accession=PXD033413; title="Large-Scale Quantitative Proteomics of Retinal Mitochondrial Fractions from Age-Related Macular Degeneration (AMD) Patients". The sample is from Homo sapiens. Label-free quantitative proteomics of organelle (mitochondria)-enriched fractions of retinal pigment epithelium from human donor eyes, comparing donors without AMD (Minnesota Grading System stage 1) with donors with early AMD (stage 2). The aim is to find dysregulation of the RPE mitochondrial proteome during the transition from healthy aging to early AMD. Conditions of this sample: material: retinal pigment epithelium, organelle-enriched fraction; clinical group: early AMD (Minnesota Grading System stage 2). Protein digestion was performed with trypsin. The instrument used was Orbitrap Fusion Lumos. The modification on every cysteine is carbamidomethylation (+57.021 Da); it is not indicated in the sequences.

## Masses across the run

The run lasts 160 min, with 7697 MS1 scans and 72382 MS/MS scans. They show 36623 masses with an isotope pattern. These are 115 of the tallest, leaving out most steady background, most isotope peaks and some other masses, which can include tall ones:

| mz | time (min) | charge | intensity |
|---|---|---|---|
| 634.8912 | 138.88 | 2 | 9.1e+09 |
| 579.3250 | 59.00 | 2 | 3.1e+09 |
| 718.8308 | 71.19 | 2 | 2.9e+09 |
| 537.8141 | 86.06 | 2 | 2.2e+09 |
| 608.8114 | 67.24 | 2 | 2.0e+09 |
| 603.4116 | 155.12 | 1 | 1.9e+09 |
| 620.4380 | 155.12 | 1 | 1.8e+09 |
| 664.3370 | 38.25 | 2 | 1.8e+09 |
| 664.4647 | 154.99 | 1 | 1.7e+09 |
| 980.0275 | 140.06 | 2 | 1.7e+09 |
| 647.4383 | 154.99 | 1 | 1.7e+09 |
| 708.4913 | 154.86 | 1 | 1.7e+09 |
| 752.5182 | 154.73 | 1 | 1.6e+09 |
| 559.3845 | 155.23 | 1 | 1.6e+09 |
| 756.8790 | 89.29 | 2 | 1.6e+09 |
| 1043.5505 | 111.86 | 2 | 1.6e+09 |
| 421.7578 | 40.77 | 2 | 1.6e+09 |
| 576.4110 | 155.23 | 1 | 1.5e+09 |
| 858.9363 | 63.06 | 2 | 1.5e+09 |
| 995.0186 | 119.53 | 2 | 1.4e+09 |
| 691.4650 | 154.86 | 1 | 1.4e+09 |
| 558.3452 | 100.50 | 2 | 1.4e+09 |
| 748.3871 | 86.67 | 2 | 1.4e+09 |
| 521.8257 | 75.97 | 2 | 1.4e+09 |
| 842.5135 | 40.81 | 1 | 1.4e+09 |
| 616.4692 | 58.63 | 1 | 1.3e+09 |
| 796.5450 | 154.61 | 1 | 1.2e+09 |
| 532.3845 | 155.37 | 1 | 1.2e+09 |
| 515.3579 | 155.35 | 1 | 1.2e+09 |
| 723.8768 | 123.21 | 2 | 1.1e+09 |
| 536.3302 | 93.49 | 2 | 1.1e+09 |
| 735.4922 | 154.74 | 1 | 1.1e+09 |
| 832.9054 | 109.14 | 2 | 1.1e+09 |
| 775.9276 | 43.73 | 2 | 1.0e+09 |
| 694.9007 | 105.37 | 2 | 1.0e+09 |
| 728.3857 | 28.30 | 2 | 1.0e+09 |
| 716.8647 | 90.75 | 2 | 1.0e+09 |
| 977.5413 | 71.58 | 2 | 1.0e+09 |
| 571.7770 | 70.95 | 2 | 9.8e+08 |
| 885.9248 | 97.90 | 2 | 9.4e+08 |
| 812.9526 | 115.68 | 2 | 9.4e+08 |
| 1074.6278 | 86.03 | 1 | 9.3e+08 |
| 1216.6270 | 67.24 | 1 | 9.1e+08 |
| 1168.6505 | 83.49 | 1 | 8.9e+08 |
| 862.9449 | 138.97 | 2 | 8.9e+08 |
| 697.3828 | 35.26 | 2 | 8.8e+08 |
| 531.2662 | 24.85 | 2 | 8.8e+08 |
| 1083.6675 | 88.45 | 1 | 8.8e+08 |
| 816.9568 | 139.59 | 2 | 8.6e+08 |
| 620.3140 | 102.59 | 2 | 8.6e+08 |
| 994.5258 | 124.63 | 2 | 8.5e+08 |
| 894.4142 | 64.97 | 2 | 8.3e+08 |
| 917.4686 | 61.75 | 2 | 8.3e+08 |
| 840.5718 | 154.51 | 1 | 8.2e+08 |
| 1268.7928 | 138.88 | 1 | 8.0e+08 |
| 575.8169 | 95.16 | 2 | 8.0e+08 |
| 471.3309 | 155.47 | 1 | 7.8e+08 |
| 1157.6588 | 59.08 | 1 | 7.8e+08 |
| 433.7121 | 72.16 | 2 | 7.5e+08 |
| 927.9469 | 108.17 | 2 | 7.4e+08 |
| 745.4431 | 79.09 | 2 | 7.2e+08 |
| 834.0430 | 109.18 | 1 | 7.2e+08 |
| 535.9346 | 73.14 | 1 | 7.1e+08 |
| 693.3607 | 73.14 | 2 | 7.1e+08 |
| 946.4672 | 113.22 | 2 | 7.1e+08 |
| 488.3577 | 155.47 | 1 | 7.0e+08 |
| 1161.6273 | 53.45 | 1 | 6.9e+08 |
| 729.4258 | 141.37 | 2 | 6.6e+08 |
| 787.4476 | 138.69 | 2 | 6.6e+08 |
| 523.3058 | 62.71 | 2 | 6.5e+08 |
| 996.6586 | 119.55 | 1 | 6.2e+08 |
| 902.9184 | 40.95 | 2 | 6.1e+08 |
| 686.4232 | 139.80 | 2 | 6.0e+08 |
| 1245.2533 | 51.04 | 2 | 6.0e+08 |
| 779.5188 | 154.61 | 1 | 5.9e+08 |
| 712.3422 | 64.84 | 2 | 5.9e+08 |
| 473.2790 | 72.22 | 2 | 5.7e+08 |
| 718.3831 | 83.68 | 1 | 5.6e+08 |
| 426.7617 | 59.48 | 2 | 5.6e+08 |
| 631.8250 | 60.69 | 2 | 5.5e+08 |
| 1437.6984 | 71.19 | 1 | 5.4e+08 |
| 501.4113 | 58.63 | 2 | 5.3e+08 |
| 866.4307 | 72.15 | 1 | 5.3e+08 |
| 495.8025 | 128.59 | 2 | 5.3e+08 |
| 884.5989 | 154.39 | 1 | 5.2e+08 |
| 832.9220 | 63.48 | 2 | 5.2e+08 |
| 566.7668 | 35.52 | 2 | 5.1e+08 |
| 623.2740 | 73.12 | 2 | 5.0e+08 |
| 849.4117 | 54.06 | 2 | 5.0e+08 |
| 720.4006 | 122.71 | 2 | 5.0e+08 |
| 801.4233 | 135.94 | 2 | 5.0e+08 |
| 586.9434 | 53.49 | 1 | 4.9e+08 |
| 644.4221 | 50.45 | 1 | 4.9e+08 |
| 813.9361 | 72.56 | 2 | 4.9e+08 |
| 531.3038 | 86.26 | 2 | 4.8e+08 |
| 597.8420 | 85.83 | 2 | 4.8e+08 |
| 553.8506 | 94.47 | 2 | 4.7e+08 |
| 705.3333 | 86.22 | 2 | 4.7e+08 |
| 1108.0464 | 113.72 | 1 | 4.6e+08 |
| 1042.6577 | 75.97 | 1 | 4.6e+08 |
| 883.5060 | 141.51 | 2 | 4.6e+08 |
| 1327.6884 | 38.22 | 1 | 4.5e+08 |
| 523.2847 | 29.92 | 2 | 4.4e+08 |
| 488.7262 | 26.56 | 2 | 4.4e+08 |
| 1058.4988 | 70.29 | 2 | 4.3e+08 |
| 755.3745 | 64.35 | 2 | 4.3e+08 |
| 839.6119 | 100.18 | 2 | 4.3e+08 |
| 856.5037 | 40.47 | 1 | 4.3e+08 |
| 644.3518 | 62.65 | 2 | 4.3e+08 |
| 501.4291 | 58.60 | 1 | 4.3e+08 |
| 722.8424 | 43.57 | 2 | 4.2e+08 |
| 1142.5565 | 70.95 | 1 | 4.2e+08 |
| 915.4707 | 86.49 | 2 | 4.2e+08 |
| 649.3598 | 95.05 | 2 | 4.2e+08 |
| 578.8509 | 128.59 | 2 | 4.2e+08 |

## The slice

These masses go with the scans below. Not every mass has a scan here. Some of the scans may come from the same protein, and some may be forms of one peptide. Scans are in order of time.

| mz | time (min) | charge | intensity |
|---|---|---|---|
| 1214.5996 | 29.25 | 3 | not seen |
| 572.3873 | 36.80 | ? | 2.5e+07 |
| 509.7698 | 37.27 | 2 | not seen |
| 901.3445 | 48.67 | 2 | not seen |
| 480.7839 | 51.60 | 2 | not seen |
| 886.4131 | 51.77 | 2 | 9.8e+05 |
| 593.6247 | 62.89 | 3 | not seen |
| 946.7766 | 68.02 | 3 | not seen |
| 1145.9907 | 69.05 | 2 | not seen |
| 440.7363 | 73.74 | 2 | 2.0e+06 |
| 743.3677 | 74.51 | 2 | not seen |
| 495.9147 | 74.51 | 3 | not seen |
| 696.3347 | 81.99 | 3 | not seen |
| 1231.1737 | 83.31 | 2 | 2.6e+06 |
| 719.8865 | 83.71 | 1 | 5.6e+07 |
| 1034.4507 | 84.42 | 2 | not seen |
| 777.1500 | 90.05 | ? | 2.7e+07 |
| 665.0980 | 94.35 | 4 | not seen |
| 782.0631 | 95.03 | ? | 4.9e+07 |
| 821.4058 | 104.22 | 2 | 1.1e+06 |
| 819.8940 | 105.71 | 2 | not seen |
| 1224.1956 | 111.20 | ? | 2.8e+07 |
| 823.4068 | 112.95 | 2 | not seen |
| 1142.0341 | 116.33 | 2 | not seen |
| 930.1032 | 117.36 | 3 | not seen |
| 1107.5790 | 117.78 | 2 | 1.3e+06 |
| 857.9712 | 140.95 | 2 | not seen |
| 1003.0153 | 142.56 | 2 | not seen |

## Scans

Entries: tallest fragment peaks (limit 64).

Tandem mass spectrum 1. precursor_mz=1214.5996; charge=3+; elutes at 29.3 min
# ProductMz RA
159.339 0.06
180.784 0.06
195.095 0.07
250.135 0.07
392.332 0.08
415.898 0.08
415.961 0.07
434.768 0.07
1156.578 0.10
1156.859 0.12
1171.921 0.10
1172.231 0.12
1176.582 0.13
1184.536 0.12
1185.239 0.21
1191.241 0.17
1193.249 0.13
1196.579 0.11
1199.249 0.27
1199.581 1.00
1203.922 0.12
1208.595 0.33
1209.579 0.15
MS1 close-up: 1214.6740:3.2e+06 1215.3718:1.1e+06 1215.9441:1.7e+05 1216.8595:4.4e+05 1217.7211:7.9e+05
Assigned peaks: none
Proposed sequence: no confident match

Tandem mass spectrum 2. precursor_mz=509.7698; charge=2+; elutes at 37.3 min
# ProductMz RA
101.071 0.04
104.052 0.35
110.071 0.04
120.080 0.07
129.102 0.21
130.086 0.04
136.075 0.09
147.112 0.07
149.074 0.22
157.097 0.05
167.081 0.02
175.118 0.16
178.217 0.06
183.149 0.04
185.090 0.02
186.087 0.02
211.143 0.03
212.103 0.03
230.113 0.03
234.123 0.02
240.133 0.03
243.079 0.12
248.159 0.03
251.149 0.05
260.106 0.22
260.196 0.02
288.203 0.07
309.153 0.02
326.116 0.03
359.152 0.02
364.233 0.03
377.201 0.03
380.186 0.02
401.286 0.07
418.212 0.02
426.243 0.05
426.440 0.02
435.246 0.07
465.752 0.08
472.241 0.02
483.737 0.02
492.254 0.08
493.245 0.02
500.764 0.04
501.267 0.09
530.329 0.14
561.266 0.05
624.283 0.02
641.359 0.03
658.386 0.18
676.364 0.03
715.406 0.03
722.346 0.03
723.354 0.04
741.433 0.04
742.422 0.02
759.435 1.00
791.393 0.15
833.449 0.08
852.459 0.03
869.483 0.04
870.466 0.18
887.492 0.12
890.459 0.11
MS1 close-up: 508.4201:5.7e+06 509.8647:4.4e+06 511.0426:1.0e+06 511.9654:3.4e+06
Assigned peaks: 175.118: y1; 288.203: y2; 401.286: y3; 530.329: y4; 658.386: y5; 759.435: y6; 887.492: y7; 260.106: b2; 641.359: y5-NH3; 869.483: y7-H2O; 870.466: y7-NH3; 435.246: y7-H2O^2+; 243.079: b2-NH3; 500.764: precursor-H2O^2+; 212.103: int(QT-H2O); 230.113: int(QT); 472.241: int(TQEI); 101.071: imm Q; 104.052: imm M
Proposed sequence: MQTQEILR (firm)
Protein: Long-chain-fatty-acid--CoA ligase 6 (ACSL6, Q9UKU0)
Further peaks fit a co-eluting peptide: KVDWLTEK (2+), giving 147.112: y1; 377.201: y3; 676.364: y5; 791.393: y6; 890.459: y7

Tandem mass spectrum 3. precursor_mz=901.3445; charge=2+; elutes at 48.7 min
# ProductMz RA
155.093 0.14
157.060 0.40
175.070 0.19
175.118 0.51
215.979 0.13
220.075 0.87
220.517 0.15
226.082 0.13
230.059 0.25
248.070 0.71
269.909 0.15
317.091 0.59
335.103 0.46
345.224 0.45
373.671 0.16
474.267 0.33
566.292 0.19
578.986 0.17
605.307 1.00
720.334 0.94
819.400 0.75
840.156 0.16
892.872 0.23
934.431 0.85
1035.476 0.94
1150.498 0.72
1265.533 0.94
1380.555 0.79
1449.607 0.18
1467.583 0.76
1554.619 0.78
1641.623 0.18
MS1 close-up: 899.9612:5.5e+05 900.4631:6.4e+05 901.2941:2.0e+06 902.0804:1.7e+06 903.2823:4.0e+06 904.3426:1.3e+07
Assigned peaks: 175.118: y1; 345.224: y3; 474.267: y4; 605.307: y5; 720.334: y6; 819.400: y7; 934.431: y8; 1035.476: y9; 1150.498: y10; 1265.533: y11; 1380.555: y12; 1467.583: y13; 1554.619: y14; 248.070: b2; 335.103: b3; 230.059: b2-H2O; 317.091: b3-H2O; 220.075: a2; 157.060: int(SS-H2O); 175.070: int(SS)
Proposed sequence: CSSSDDDTDVDMEGLR (firm)
Protein: Pre-B-cell leukemia transcription factor-interacting protein 1 (PBXIP1, Q96AQ6)

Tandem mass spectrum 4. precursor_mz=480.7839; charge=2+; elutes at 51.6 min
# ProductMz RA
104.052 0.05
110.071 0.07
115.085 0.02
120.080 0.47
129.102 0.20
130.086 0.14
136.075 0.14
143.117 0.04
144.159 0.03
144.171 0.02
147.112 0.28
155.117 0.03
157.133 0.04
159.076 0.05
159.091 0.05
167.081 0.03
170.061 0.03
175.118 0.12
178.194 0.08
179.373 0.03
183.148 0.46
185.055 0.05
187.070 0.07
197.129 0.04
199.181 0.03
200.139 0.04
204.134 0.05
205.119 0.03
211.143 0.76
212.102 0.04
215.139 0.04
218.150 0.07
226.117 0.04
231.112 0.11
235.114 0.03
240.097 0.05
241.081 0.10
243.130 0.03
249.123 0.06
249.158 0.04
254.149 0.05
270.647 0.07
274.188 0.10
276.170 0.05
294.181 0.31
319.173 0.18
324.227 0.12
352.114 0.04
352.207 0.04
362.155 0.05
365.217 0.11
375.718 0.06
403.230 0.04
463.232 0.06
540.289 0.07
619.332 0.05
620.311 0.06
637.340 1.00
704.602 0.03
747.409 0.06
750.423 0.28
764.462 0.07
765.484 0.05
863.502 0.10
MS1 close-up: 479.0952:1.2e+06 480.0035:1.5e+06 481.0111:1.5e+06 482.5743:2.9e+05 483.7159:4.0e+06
Assigned peaks: 175.118: y1; 274.188: y2; 403.230: y3; 540.289: y4; 270.647: y4^2+; 637.340: y5; 319.173: y5^2+; 750.423: y6; 375.718: y6^2+; 863.502: y7; 211.143: b2; 324.227: b3; 619.332: y5-H2O; 620.311: y5-NH3; 183.148: a2; 463.232: int(PHEV); 110.071: imm H
Proposed sequence: PLLPHEVR (firm)
Protein: ATPase GET3 (GET3, O43681)

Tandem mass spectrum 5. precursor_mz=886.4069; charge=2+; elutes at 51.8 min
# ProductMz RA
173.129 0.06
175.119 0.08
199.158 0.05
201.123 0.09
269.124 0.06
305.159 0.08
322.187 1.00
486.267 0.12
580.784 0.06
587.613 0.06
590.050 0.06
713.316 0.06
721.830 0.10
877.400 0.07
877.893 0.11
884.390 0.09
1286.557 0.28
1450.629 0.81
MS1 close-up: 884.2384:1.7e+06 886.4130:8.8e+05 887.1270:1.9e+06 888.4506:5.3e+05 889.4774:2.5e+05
Assigned peaks: 175.119: y1; 322.187: y2; 884.390: y8; 1286.557: y12; 721.830: y13^2+; 201.123: b2; 486.267: b4; 1450.629: b14; 305.159: y2-NH3; 713.316: y13-NH3^2+; 173.129: a2; 877.400: precursor-H2O^2+; 877.893: precursor-NH3^2+
Proposed sequence: SLERPMSSASMASDFR (good)
Protein: Sorbin and SH3 domain-containing protein 2 (SORBS2, O94875)

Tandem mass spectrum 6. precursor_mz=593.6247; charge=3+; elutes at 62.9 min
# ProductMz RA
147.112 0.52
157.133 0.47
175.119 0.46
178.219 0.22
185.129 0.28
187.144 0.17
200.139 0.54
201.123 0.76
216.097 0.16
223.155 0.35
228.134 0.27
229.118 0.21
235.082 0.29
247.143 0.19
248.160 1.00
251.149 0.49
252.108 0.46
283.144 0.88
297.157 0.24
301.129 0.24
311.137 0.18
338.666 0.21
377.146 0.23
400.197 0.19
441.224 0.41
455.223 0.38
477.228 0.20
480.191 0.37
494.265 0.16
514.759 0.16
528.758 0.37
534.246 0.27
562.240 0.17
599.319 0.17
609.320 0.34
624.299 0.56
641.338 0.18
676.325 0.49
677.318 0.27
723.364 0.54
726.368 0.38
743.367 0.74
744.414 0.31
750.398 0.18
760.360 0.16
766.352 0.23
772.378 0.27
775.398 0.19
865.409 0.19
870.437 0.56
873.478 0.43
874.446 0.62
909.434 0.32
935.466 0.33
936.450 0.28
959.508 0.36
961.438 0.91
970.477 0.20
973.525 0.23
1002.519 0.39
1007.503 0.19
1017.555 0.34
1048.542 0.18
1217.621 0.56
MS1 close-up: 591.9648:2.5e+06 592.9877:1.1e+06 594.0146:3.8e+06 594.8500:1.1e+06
Assigned peaks: 147.112: y1; 248.160: y2; 477.228: y4; 624.299: y5; 723.364: y6; 870.437: y7; 1007.503: y8; 1217.621: y10; 609.320: y10^2+; 311.137: b2; 562.240: b4; 772.378: b6; 909.434: b7; 455.223: b7^2+; 528.758: b8^2+; 766.352: b12^2+; 726.368: y12-NH3^2+; 283.144: a2; 534.246: a4; 377.146: int(FND)
Proposed sequence: FYNHPLHFVFNDTK (firm)
Protein: Metal transporter CNNM3 (CNNM3, Q8NE01) (or a close relative)

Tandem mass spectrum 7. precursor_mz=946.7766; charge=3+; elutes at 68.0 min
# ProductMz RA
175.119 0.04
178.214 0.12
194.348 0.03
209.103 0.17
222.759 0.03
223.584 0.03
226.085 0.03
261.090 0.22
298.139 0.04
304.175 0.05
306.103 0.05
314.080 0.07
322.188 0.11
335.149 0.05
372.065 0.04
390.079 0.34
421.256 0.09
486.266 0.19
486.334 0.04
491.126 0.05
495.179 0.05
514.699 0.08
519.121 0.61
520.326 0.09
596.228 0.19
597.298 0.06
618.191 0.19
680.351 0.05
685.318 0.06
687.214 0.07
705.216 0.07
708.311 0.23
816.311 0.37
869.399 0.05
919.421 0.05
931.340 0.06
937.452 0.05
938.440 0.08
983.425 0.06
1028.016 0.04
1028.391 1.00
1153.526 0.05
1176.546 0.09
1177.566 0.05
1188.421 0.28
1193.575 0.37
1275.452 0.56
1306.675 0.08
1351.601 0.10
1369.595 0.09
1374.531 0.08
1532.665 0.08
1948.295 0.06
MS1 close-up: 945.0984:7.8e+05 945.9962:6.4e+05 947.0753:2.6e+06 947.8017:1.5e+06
Assigned peaks: 486.266: y4; 869.399: y7; 983.425: y8; 1193.575: y10; 597.298: y10^2+; 1306.675: y11; 209.103: b2; 322.188: b3; 421.256: b4; 520.326: b5; 680.351: b6; 937.452: b8; 1153.526: b10; 1369.595: b12; 685.318: b12^2+; 1532.665: b13; 1176.546: y10-NH3; 304.175: b3-H2O; 1351.601: b12-H2O; 708.311: int(PLNHMD)
Proposed sequence: HAIVVCQETDDTYIPLNHMDPNQK (firm)
Protein: 2-oxoadipate dehydrogenase complex component E1 (DHTKD1, Q96HY7)

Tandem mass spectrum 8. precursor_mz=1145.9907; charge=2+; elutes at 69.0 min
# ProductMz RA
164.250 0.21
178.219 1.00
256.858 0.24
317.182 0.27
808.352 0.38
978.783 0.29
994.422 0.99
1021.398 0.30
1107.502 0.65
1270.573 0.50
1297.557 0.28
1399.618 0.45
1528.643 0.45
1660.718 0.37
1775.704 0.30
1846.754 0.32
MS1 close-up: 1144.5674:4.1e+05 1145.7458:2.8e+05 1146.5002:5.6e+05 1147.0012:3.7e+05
Assigned peaks: 808.352: y7; 994.422: y8; 1107.502: y9; 1270.573: y10; 1399.618: y11; 1528.643: y12; 317.182: b3; 1021.398: b9; 1297.557: b11
Proposed sequence: SKTEADMEEYIWENSSSER (good)
Protein: Small ribosomal subunit protein mS35 (MRPS35, P82673)

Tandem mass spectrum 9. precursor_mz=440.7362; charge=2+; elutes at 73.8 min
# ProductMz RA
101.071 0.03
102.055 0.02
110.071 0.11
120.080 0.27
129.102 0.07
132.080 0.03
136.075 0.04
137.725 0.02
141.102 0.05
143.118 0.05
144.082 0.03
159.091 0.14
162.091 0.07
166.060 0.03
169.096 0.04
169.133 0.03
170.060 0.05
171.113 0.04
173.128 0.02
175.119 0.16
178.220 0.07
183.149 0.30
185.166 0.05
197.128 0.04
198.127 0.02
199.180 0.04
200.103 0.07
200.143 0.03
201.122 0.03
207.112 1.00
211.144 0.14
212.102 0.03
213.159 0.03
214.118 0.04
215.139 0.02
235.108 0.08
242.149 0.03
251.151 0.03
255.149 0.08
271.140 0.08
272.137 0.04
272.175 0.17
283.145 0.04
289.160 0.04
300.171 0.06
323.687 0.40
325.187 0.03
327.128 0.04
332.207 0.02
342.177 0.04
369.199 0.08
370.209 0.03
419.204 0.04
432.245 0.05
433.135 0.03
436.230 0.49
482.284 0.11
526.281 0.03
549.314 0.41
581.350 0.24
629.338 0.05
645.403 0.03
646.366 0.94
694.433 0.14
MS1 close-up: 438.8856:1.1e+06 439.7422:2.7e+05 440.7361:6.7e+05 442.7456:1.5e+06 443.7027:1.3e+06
Assigned peaks: 175.119: y1; 289.160: y2; 436.230: y3; 549.314: y4; 646.366: y5; 323.687: y5^2+; 235.108: b2; 272.137: y2-NH3; 419.204: y3-NH3; 629.338: y5-NH3; 207.112: a2; 183.149: int(PL-CO); 211.144: int(PL); 120.080: imm F
Proposed sequence: SFPLFNR (firm)
Protein: Choline transporter-like protein 3 (SLC44A3, Q8N4M1)

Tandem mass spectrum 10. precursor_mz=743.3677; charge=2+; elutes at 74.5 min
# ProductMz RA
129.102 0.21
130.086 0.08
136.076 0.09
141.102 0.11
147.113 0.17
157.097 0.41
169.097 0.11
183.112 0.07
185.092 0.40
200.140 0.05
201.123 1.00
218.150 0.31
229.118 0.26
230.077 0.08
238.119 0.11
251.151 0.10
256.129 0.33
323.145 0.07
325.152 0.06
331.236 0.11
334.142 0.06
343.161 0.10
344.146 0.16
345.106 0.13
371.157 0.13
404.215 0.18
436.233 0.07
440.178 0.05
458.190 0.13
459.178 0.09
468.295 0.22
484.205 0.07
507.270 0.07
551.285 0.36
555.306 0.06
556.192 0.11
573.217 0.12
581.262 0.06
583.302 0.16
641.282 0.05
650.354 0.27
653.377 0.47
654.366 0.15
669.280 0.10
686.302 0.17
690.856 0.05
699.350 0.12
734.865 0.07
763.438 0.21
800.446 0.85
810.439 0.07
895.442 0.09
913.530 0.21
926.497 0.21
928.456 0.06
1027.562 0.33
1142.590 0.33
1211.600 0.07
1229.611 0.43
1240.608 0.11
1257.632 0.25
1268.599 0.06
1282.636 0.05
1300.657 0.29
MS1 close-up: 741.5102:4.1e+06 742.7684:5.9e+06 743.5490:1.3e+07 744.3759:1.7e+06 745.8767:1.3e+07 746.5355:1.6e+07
Assigned peaks: 147.113: y1; 218.150: y2; 331.236: y3; 468.295: y4; 653.377: y6; 800.446: y7; 913.530: y8; 1027.562: y9; 1142.590: y10; 1257.632: y11; 229.118: b2; 344.146: b3; 459.178: b4; 573.217: b5; 686.302: b6; 1268.599: b11; 129.102: y1-H2O; 130.086: y1-NH3; 200.140: y2-H2O; 1240.608: y11-NH3; 556.192: b5-NH3; 669.280: b6-NH3; 201.123: a2; 734.865: precursor-NH3^2+; 230.077: int(DN); 251.151: int(HL); 323.145: int(GQH); 345.106: int(DDN); 436.233: int(GQHL)
Proposed sequence: DLDDNLFGQHLAK (firm)
Protein: Torsin-1A (TOR1A, O14656)
Further peaks fit a co-eluting peptide: SPASDTYIVFGEAK (2+), giving 185.092: b2; 256.129: b3; 343.161: b4; 404.215: y4; 458.190: b5; 551.285: y5; 650.354: y6; 763.438: y7; 926.497: y8; 1229.611: y11

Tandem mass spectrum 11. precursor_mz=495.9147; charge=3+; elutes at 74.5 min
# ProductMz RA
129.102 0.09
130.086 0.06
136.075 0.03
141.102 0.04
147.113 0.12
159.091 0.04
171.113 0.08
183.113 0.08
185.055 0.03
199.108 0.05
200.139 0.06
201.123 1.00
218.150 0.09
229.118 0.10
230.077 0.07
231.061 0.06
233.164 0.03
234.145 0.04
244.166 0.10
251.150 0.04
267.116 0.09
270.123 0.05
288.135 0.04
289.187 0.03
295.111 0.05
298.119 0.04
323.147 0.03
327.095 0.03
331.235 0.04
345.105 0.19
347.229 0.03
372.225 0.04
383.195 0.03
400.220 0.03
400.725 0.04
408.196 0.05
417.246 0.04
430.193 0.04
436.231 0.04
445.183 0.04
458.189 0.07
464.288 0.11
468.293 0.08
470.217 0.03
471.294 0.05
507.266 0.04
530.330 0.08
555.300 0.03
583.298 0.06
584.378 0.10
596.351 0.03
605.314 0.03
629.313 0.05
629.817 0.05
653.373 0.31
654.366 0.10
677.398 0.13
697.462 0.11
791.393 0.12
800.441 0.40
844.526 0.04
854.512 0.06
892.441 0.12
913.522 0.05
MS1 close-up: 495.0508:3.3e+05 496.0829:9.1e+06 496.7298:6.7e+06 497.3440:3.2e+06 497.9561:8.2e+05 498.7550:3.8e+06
The same neutral mass as scan 10, in a different charge state and at about the same time. The peaks in common include scan 10's b2, y1, y2, y3, y4, y6, y7 and y8.
Assigned peaks: 147.113: y1; 218.150: y2; 331.235: y3; 468.293: y4; 596.351: y5; 653.373: y6; 800.441: y7; 400.725: y7^2+; 913.522: y8; 629.313: y11^2+; 229.118: b2; 129.102: y1-H2O; 130.086: y1-NH3; 200.139: y2-H2O; 201.123: a2; 230.077: int(DN); 231.061: int(DD); 251.150: int(HL); 323.147: int(GQH); 345.105: int(DDN); 436.231: int(GQHL); 458.189: int(LDDN); 470.217: int(FGQH); 629.817: y11^2+ iso1
Proposed sequence: DLDDNLFGQHLAK (firm)
Protein: Torsin-1A (TOR1A, O14656)
Further peaks fit a co-eluting peptide: M[+15.9949]FLLVGAPK (2+), giving 244.166: y2; 295.111: b2; 372.225: y4; 408.196: b3; 471.294: y5; 584.378: y6; 697.462: y7; 844.526: y8

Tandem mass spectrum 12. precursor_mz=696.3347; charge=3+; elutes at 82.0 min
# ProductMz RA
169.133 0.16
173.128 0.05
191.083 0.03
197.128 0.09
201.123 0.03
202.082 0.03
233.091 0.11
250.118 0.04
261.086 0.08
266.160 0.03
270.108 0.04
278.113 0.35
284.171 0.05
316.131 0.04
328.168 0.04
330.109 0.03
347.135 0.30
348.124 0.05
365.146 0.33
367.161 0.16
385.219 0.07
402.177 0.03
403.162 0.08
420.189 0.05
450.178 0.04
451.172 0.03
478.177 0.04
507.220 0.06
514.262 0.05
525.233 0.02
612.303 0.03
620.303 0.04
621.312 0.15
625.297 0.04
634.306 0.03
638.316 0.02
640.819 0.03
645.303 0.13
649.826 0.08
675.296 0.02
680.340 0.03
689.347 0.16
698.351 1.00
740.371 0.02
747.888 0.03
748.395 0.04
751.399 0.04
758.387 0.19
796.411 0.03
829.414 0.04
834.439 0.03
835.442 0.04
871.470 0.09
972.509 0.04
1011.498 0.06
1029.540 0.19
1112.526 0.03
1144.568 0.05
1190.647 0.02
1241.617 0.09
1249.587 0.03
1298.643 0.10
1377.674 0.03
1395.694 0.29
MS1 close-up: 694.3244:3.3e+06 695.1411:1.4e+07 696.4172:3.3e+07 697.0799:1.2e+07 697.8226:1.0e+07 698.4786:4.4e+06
Assigned peaks: 284.171: y2; 385.219: y3; 514.262: y4; 645.303: y5; 758.387: y6; 871.470: y7; 1029.540: y9; 1144.568: y10; 1241.617: y11; 621.312: y11^2+; 1298.643: y12; 649.826: y12^2+; 1395.694: y13; 698.351: y13^2+; 747.888: y14^2+; 796.411: y15^2+; 278.113: b2; 365.146: b3; 266.160: y2-H2O; 740.371: y6-H2O; 612.303: y11-H2O^2+; 640.819: y12-H2O^2+; 1377.674: y13-H2O; 689.347: y13-H2O^2+; 261.086: b2-NH3; 347.135: b3-H2O; 478.177: b4-H2O; 250.118: a2; 169.133: int(PV-CO); 197.128: int(PV); 202.082: int(NS); 270.108: int(GPN[+0.9840]); 316.131: int(SMP); 328.168: int(MPV); 367.161: int(PGPN[+0.9840]); 525.233: int(PGPN[+0.9840]GT); 748.395: y14^2+ iso1
Proposed sequence: YNSMPVPGPN[+0.9840]GTILMETHK (firm)
Protein: High affinity copper uptake protein 1 (SLC31A1, O15431)

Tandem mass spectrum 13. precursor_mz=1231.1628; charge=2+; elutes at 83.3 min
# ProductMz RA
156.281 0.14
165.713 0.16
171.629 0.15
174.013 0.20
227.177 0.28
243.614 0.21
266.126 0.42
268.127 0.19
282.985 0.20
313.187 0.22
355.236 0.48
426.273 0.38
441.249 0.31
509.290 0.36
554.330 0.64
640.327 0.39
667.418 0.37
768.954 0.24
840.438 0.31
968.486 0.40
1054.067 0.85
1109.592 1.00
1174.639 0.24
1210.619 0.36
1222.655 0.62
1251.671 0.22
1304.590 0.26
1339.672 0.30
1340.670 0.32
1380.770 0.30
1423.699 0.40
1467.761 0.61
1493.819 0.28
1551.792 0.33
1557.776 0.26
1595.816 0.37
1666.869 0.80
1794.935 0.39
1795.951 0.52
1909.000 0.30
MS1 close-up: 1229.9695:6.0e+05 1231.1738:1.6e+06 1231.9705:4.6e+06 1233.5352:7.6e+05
Assigned peaks: 509.290: y4; 640.327: y5; 840.438: y7; 968.486: y8; 1210.619: y10; 1339.672: y11; 1467.761: y12; 1595.816: y13; 1666.869: y14; 1794.935: y15; 1054.067: y18^2+; 1174.639: y20^2+; 227.177: b2; 355.236: b3; 426.273: b4; 554.330: b5; 667.418: b6; 1380.770: b12; 1493.819: b13; 1109.592: b19^2+; 1222.655: precursor-NH3^2+; 266.126: int(HQ); 313.187: int(LQA); 441.249: int(LQAQ); 1340.670: y11 iso1; 1795.951: y15 iso1
Proposed sequence: LLQAQLQAQKEELQSLMHQPK (firm)
Protein: Pre-B-cell leukemia transcription factor-interacting protein 1 (PBXIP1, Q96AQ6)

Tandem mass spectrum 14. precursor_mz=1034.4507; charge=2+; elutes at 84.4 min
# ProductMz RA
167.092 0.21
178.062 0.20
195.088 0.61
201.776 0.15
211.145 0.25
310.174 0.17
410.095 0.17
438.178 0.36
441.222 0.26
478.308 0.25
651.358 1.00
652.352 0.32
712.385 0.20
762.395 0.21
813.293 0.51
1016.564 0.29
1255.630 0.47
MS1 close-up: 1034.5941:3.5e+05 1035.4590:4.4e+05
Assigned peaks: 310.174: y2; 441.222: y3; 651.358: y5; 1255.630: y10; 195.088: b2; 438.178: b4; 813.293: b7; 762.395: y6-NH3; 167.092: a2; 211.145: int(PL)
Proposed sequence: GHNEMDEPMFTQPLMYK (good)
Protein: 2-oxoglutarate dehydrogenase complex component E1 (OGDH, Q02218) (or a close relative)

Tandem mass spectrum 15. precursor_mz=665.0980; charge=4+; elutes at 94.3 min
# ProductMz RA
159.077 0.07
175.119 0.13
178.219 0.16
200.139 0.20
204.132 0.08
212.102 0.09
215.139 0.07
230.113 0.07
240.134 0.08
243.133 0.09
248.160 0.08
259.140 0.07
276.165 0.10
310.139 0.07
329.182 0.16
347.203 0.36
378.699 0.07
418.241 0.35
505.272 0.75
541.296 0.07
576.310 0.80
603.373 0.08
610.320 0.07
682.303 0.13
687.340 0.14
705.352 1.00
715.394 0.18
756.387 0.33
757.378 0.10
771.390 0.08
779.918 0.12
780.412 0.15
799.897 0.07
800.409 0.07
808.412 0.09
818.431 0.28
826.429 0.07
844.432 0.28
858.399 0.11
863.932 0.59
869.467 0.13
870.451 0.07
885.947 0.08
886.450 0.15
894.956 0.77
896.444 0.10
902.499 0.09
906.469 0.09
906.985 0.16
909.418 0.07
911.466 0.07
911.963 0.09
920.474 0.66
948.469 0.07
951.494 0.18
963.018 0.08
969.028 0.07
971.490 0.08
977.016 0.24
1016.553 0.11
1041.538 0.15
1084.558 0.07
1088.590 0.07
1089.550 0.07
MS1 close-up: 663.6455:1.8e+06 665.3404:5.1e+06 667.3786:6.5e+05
Assigned peaks: 175.119: y1; 276.165: y2; 347.203: y3; 418.241: y4; 505.272: y5; 576.310: y6; 705.352: y7; 818.431: y8; 715.394: y13^2+; 779.918: y14^2+; 844.432: y15^2+; 894.956: y16^2+; 951.494: y17^2+; 200.139: b2; 329.182: b3; 756.387: b7; 378.699: b7^2+; 869.467: b8; 799.897: b14^2+; 863.932: b15^2+; 920.474: b16^2+; 977.016: b17^2+; 1041.538: b18^2+; 259.140: y2-NH3; 687.340: y7-H2O; 771.390: y14-NH3^2+; 885.947: y16-H2O^2+; 886.450: y16-NH3^2+; 610.320: b6-H2O; 911.466: b16-H2O^2+; 911.963: b16-NH3^2+; 159.077: int(AS); 212.102: int(TQ-H2O); 215.139: int(IT); 230.113: int(TQ); 243.133: int(LE); 541.296: int(PTTQI)
Proposed sequence: AKEPTTQITEEVRDQLLEASAATR (firm)
Protein: Inositol 1,4,5-trisphosphate-gated calcium channel ITPR1 (ITPR1, Q14643)

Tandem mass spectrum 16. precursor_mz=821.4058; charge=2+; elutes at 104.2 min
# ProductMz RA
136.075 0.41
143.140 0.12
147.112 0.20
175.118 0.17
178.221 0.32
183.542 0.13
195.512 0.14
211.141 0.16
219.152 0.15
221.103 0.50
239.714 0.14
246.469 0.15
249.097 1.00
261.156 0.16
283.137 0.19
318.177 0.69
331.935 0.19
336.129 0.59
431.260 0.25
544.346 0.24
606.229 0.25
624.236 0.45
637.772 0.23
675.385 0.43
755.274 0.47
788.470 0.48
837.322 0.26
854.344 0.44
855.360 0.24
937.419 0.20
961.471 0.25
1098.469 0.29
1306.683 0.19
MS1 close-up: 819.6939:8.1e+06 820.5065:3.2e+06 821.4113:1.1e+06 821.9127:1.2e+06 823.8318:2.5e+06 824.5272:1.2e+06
Assigned peaks: 147.112: y1; 261.156: y2; 318.177: y3; 431.260: y4; 544.346: y5; 675.385: y6; 788.470: y7; 1306.683: y12; 249.097: b2; 336.129: b3; 624.236: b6; 755.274: b7; 854.344: b8; 1098.469: b10; 606.229: b6-H2O; 837.322: b8-NH3; 221.103: a2
Proposed sequence: [-17.0265]-QHSSSNMVIMLIGNK (firm)
Protein: Ras-related protein Rab-2B (RAB2B, Q8WUD1)

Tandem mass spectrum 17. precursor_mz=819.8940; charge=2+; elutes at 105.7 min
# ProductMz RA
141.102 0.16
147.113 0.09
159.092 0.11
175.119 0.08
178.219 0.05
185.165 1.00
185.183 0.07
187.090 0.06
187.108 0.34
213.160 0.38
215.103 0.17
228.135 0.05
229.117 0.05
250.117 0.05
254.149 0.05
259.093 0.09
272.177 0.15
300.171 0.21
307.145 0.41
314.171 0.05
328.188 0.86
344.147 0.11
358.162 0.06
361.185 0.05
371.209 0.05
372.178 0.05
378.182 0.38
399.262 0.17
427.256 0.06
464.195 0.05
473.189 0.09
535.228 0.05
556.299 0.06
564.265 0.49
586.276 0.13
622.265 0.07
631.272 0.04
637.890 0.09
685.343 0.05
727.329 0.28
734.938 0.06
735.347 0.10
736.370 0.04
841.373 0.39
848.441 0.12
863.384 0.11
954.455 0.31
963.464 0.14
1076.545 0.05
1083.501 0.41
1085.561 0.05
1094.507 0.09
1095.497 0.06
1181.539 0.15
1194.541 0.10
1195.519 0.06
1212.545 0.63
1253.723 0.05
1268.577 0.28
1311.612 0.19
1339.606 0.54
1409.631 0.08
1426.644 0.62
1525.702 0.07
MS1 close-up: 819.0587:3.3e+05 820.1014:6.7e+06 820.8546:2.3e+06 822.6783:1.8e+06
Assigned peaks: 147.113: y1; 307.145: y2; 378.182: y3; 564.265: y4; 727.329: y5; 841.373: y6; 954.455: y7; 1083.501: y8; 1212.545: y9; 1311.612: y10; 1426.644: y11; 1525.702: y12; 213.160: b2; 328.188: b3; 427.256: b4; 556.299: b5; 685.343: b6; 1194.541: y9-H2O; 1195.519: y9-NH3; 1409.631: y11-NH3; 185.165: a2; 399.262: a4; 187.108: int(VD-CO); 215.103: int(VD); 228.135: int(LN); 259.093: int(EE); 314.171: int(VDV); 344.147: int(DVE); 358.162: int(VEE); 372.178: int(EEL); 464.195: int(NYW); 473.189: int(DVEE); 159.092: imm W
Proposed sequence: LVDVEELNYWACK (firm)
Protein: Long-chain-fatty-acid--CoA ligase 6 (ACSL6, Q9UKU0)
Further peaks fit a co-eluting peptide: IWASSMDLLCTADR (2+), giving 175.119: y1; 300.171: b2; 361.185: y3; 371.209: b3; 622.265: y5; 735.347: y6; 963.464: y8; 1094.507: y9; 1181.539: y10; 1339.606: y12

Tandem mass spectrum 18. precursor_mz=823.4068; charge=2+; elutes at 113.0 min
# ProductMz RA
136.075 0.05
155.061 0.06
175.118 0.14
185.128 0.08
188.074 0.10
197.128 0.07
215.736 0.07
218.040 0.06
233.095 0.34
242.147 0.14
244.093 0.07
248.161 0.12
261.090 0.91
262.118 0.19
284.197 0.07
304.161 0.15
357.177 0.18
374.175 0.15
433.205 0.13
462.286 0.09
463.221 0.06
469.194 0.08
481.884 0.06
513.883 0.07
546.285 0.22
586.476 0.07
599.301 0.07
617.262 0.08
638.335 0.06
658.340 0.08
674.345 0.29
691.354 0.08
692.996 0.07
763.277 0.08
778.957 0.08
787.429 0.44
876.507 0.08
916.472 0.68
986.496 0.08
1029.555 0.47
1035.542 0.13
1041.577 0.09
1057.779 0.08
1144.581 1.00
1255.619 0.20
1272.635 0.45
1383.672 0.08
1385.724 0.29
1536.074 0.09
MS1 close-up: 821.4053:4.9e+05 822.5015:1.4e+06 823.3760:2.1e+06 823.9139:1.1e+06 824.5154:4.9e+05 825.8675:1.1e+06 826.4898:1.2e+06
Assigned peaks: 175.118: y1; 304.161: y2; 433.205: y3; 546.285: y4; 674.345: y5; 787.429: y6; 916.472: y7; 1029.555: y8; 1144.581: y9; 1272.635: y10; 1385.724: y11; 261.090: b2; 374.175: b3; 617.262: b5; 1255.619: y10-NH3; 233.095: a2; 242.147: int(LQ); 244.093: int(QD); 357.177: int(LQD)
Proposed sequence: MELQDLELQLEER (firm)
Protein: Protein ITPRID2 (ITPRID2, P28290)

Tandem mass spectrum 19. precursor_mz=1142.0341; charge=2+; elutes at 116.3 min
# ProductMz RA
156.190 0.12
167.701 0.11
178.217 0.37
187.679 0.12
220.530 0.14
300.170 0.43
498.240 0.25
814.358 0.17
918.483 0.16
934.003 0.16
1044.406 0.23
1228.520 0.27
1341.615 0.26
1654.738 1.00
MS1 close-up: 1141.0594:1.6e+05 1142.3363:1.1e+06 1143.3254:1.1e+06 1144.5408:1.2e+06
Assigned peaks: 814.358: y8; 1044.406: y10; 1228.520: y12; 1341.615: y13; 1654.738: y16; 300.170: b2; 498.240: b4-H2O
Proposed sequence: LWSEIPSEIAIDDYDSSGASK (good)
Protein: Inositol 1,4,5-trisphosphate-gated calcium channel ITPR1 (ITPR1, Q14643)

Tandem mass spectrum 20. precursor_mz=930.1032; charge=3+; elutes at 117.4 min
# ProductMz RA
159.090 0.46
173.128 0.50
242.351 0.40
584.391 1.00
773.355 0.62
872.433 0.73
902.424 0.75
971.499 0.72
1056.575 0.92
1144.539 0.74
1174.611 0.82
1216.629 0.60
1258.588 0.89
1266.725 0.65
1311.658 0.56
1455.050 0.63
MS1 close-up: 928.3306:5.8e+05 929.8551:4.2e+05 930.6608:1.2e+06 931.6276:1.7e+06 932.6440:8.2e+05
Assigned peaks: 773.355: y6; 872.433: y7; 971.499: y8; 902.424: b8; 1144.539: b10; 1258.588: b11; 159.090: imm W
Proposed sequence: SRLEVSDDLENVCNWVVDTCLHK (good)
Protein: Protein phosphatase 1B (PPM1B, O75688)

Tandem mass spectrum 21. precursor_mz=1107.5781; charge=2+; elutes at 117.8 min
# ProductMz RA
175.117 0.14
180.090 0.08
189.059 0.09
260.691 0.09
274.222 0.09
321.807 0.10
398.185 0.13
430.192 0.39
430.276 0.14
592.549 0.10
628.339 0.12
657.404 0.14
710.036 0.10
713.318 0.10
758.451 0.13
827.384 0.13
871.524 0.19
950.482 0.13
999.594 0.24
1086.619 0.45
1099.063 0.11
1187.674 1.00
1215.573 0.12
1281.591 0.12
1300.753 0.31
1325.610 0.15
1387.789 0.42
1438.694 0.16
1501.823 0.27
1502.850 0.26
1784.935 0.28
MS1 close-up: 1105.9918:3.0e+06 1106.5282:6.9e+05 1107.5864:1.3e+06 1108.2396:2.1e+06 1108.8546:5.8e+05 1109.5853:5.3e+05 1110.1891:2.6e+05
Assigned peaks: 175.117: y1; 430.276: y4; 657.404: y7; 758.451: y8; 871.524: y9; 999.594: y11; 1086.619: y12; 1187.674: y13; 1300.753: y14; 1387.789: y15; 1501.823: y16; 1784.935: y18; 950.482: y19^2+; 430.192: b4; 713.318: b6; 1215.573: b11; 1325.610: b13-H2O; 1438.694: b14-H2O; 1099.063: precursor-NH3^2+
Proposed sequence: GKEDPWNSITSGALTGAVLAAR (firm)
Protein: Mitochondrial import inner membrane translocase subunit Tim17-B (TIMM17B, O60830)

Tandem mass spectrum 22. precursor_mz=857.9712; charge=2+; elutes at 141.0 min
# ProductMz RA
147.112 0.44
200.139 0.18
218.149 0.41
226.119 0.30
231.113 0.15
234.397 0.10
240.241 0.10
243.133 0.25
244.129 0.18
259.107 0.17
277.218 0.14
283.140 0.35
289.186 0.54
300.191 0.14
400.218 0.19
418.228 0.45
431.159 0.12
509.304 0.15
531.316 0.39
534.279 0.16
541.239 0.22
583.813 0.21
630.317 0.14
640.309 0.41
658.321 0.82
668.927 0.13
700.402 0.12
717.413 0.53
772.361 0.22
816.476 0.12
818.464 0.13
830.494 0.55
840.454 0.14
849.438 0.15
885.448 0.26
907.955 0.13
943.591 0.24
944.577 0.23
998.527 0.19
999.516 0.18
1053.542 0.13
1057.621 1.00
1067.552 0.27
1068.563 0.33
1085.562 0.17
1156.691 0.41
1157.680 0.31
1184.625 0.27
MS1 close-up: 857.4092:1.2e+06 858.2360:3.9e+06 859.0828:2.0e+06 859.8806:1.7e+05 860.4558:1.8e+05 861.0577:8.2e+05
Assigned peaks: 147.112: y1; 218.149: y2; 289.186: y3; 418.228: y4; 531.316: y5; 717.413: y7; 830.494: y8; 943.591: y9; 1057.621: y10; 1156.691: y11; 700.402: y13^2+; 259.107: b2; 431.159: b4; 658.321: b6; 772.361: b7; 885.448: b8; 998.527: b9; 1085.562: b10; 1184.625: b11; 200.139: y2-H2O; 400.218: y4-H2O; 541.239: b5-H2O; 640.309: b6-H2O; 1067.552: b10-H2O; 534.279: b10-H2O^2+; 583.813: b11-H2O^2+; 231.113: a2; 243.133: int(LE); 244.129: int(DK); 300.191: int(LSV); 1068.563: b10-H2O iso1
Proposed sequence: [-18.0106]-EFGDKVNLLSVLEAAK (fair)
Protein: Peroxiredoxin-like 2A (PRXL2A, Q9BRX8), if the peptide is right

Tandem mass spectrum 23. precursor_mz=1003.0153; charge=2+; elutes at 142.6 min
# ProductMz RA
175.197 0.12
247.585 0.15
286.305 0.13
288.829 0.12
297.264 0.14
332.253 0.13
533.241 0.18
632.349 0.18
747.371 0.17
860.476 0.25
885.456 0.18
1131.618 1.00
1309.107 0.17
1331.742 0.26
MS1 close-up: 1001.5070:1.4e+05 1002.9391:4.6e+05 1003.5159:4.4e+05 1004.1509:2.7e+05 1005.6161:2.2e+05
Assigned peaks: 632.349: y5; 747.371: y6; 860.476: y7; 1131.618: y10; 1331.742: y12
Proposed sequence: LSSQEESIGTLLDAIICR (good)
Protein: EKC/KEOPS complex subunit TPRKB (TPRKB, Q9Y3C4)

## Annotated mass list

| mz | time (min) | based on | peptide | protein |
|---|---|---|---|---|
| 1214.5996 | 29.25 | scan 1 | not assigned | - |
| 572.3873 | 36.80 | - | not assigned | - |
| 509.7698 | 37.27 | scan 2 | MQTQEILR | ACSL6 |
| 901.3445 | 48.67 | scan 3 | CSSSDDDTDVDMEGLR | PBXIP1 |
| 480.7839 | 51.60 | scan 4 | PLLPHEVR | GET3 |
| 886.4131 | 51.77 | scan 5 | SLERPMSSASMASDFR | SORBS2 |
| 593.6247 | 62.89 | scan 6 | FYNHPLHFVFNDTK | CNNM3 (or a close relative) |
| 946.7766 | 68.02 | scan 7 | HAIVVCQETDDTYIPLNHMDPNQK | DHTKD1 |
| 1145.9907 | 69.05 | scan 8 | SKTEADMEEYIWENSSSER | MRPS35 |
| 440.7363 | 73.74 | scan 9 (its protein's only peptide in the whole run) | SFPLFNR | SLC44A3 (rests on one peptide) |
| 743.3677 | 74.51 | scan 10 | DLDDNLFGQHLAK | TOR1A |
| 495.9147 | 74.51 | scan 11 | DLDDNLFGQHLAK | TOR1A |
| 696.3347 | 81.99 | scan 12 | YNSMPVPGPN[+0.9840]GTILMETHK | SLC31A1 |
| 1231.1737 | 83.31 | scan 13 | LLQAQLQAQKEELQSLMHQPK | PBXIP1 |
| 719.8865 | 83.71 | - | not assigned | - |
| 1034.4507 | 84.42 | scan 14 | GHNEMDEPMFTQPLMYK | OGDH (or a close relative) |
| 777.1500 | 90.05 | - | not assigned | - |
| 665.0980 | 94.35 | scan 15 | AKEPTTQITEEVRDQLLEASAATR | ITPR1 |
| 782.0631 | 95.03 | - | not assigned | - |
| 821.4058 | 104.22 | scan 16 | [-17.0265]-QHSSSNMVIMLIGNK | RAB2B |
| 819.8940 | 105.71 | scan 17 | LVDVEELNYWACK | ACSL6 |
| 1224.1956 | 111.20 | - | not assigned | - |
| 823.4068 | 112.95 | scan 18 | MELQDLELQLEER | ITPRID2 |
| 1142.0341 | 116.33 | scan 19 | LWSEIPSEIAIDDYDSSGASK | ITPR1 |
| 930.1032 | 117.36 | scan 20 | SRLEVSDDLENVCNWVVDTCLHK | PPM1B |
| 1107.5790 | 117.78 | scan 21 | GKEDPWNSITSGALTGAVLAAR | TIMM17B |
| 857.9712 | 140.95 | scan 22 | [-18.0106]-EFGDKVNLLSVLEAAK (uncertain) | PRXL2A, if the peptide is right |
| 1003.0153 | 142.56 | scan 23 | LSSQEESIGTLLDAIICR | TPRKB |

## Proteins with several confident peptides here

- Scans 2 and 17: 2 peptides of Long-chain-fatty-acid--CoA ligase 6 (ACSL6, Q9UKU0). These scans cover residues 1-8 and 491-503 of its 697 residues.
- Scans 3 and 13: 2 peptides of Pre-B-cell leukemia transcription factor-interacting protein 1 (PBXIP1, Q96AQ6). These scans cover residues 145-160 and 284-304 of its 731 residues.
- Scans 15 and 19: 2 peptides of Inositol 1,4,5-trisphosphate-gated calcium channel ITPR1 (ITPR1, Q14643). These scans cover residues 807-827 and 1909-1932 of its 2758 residues.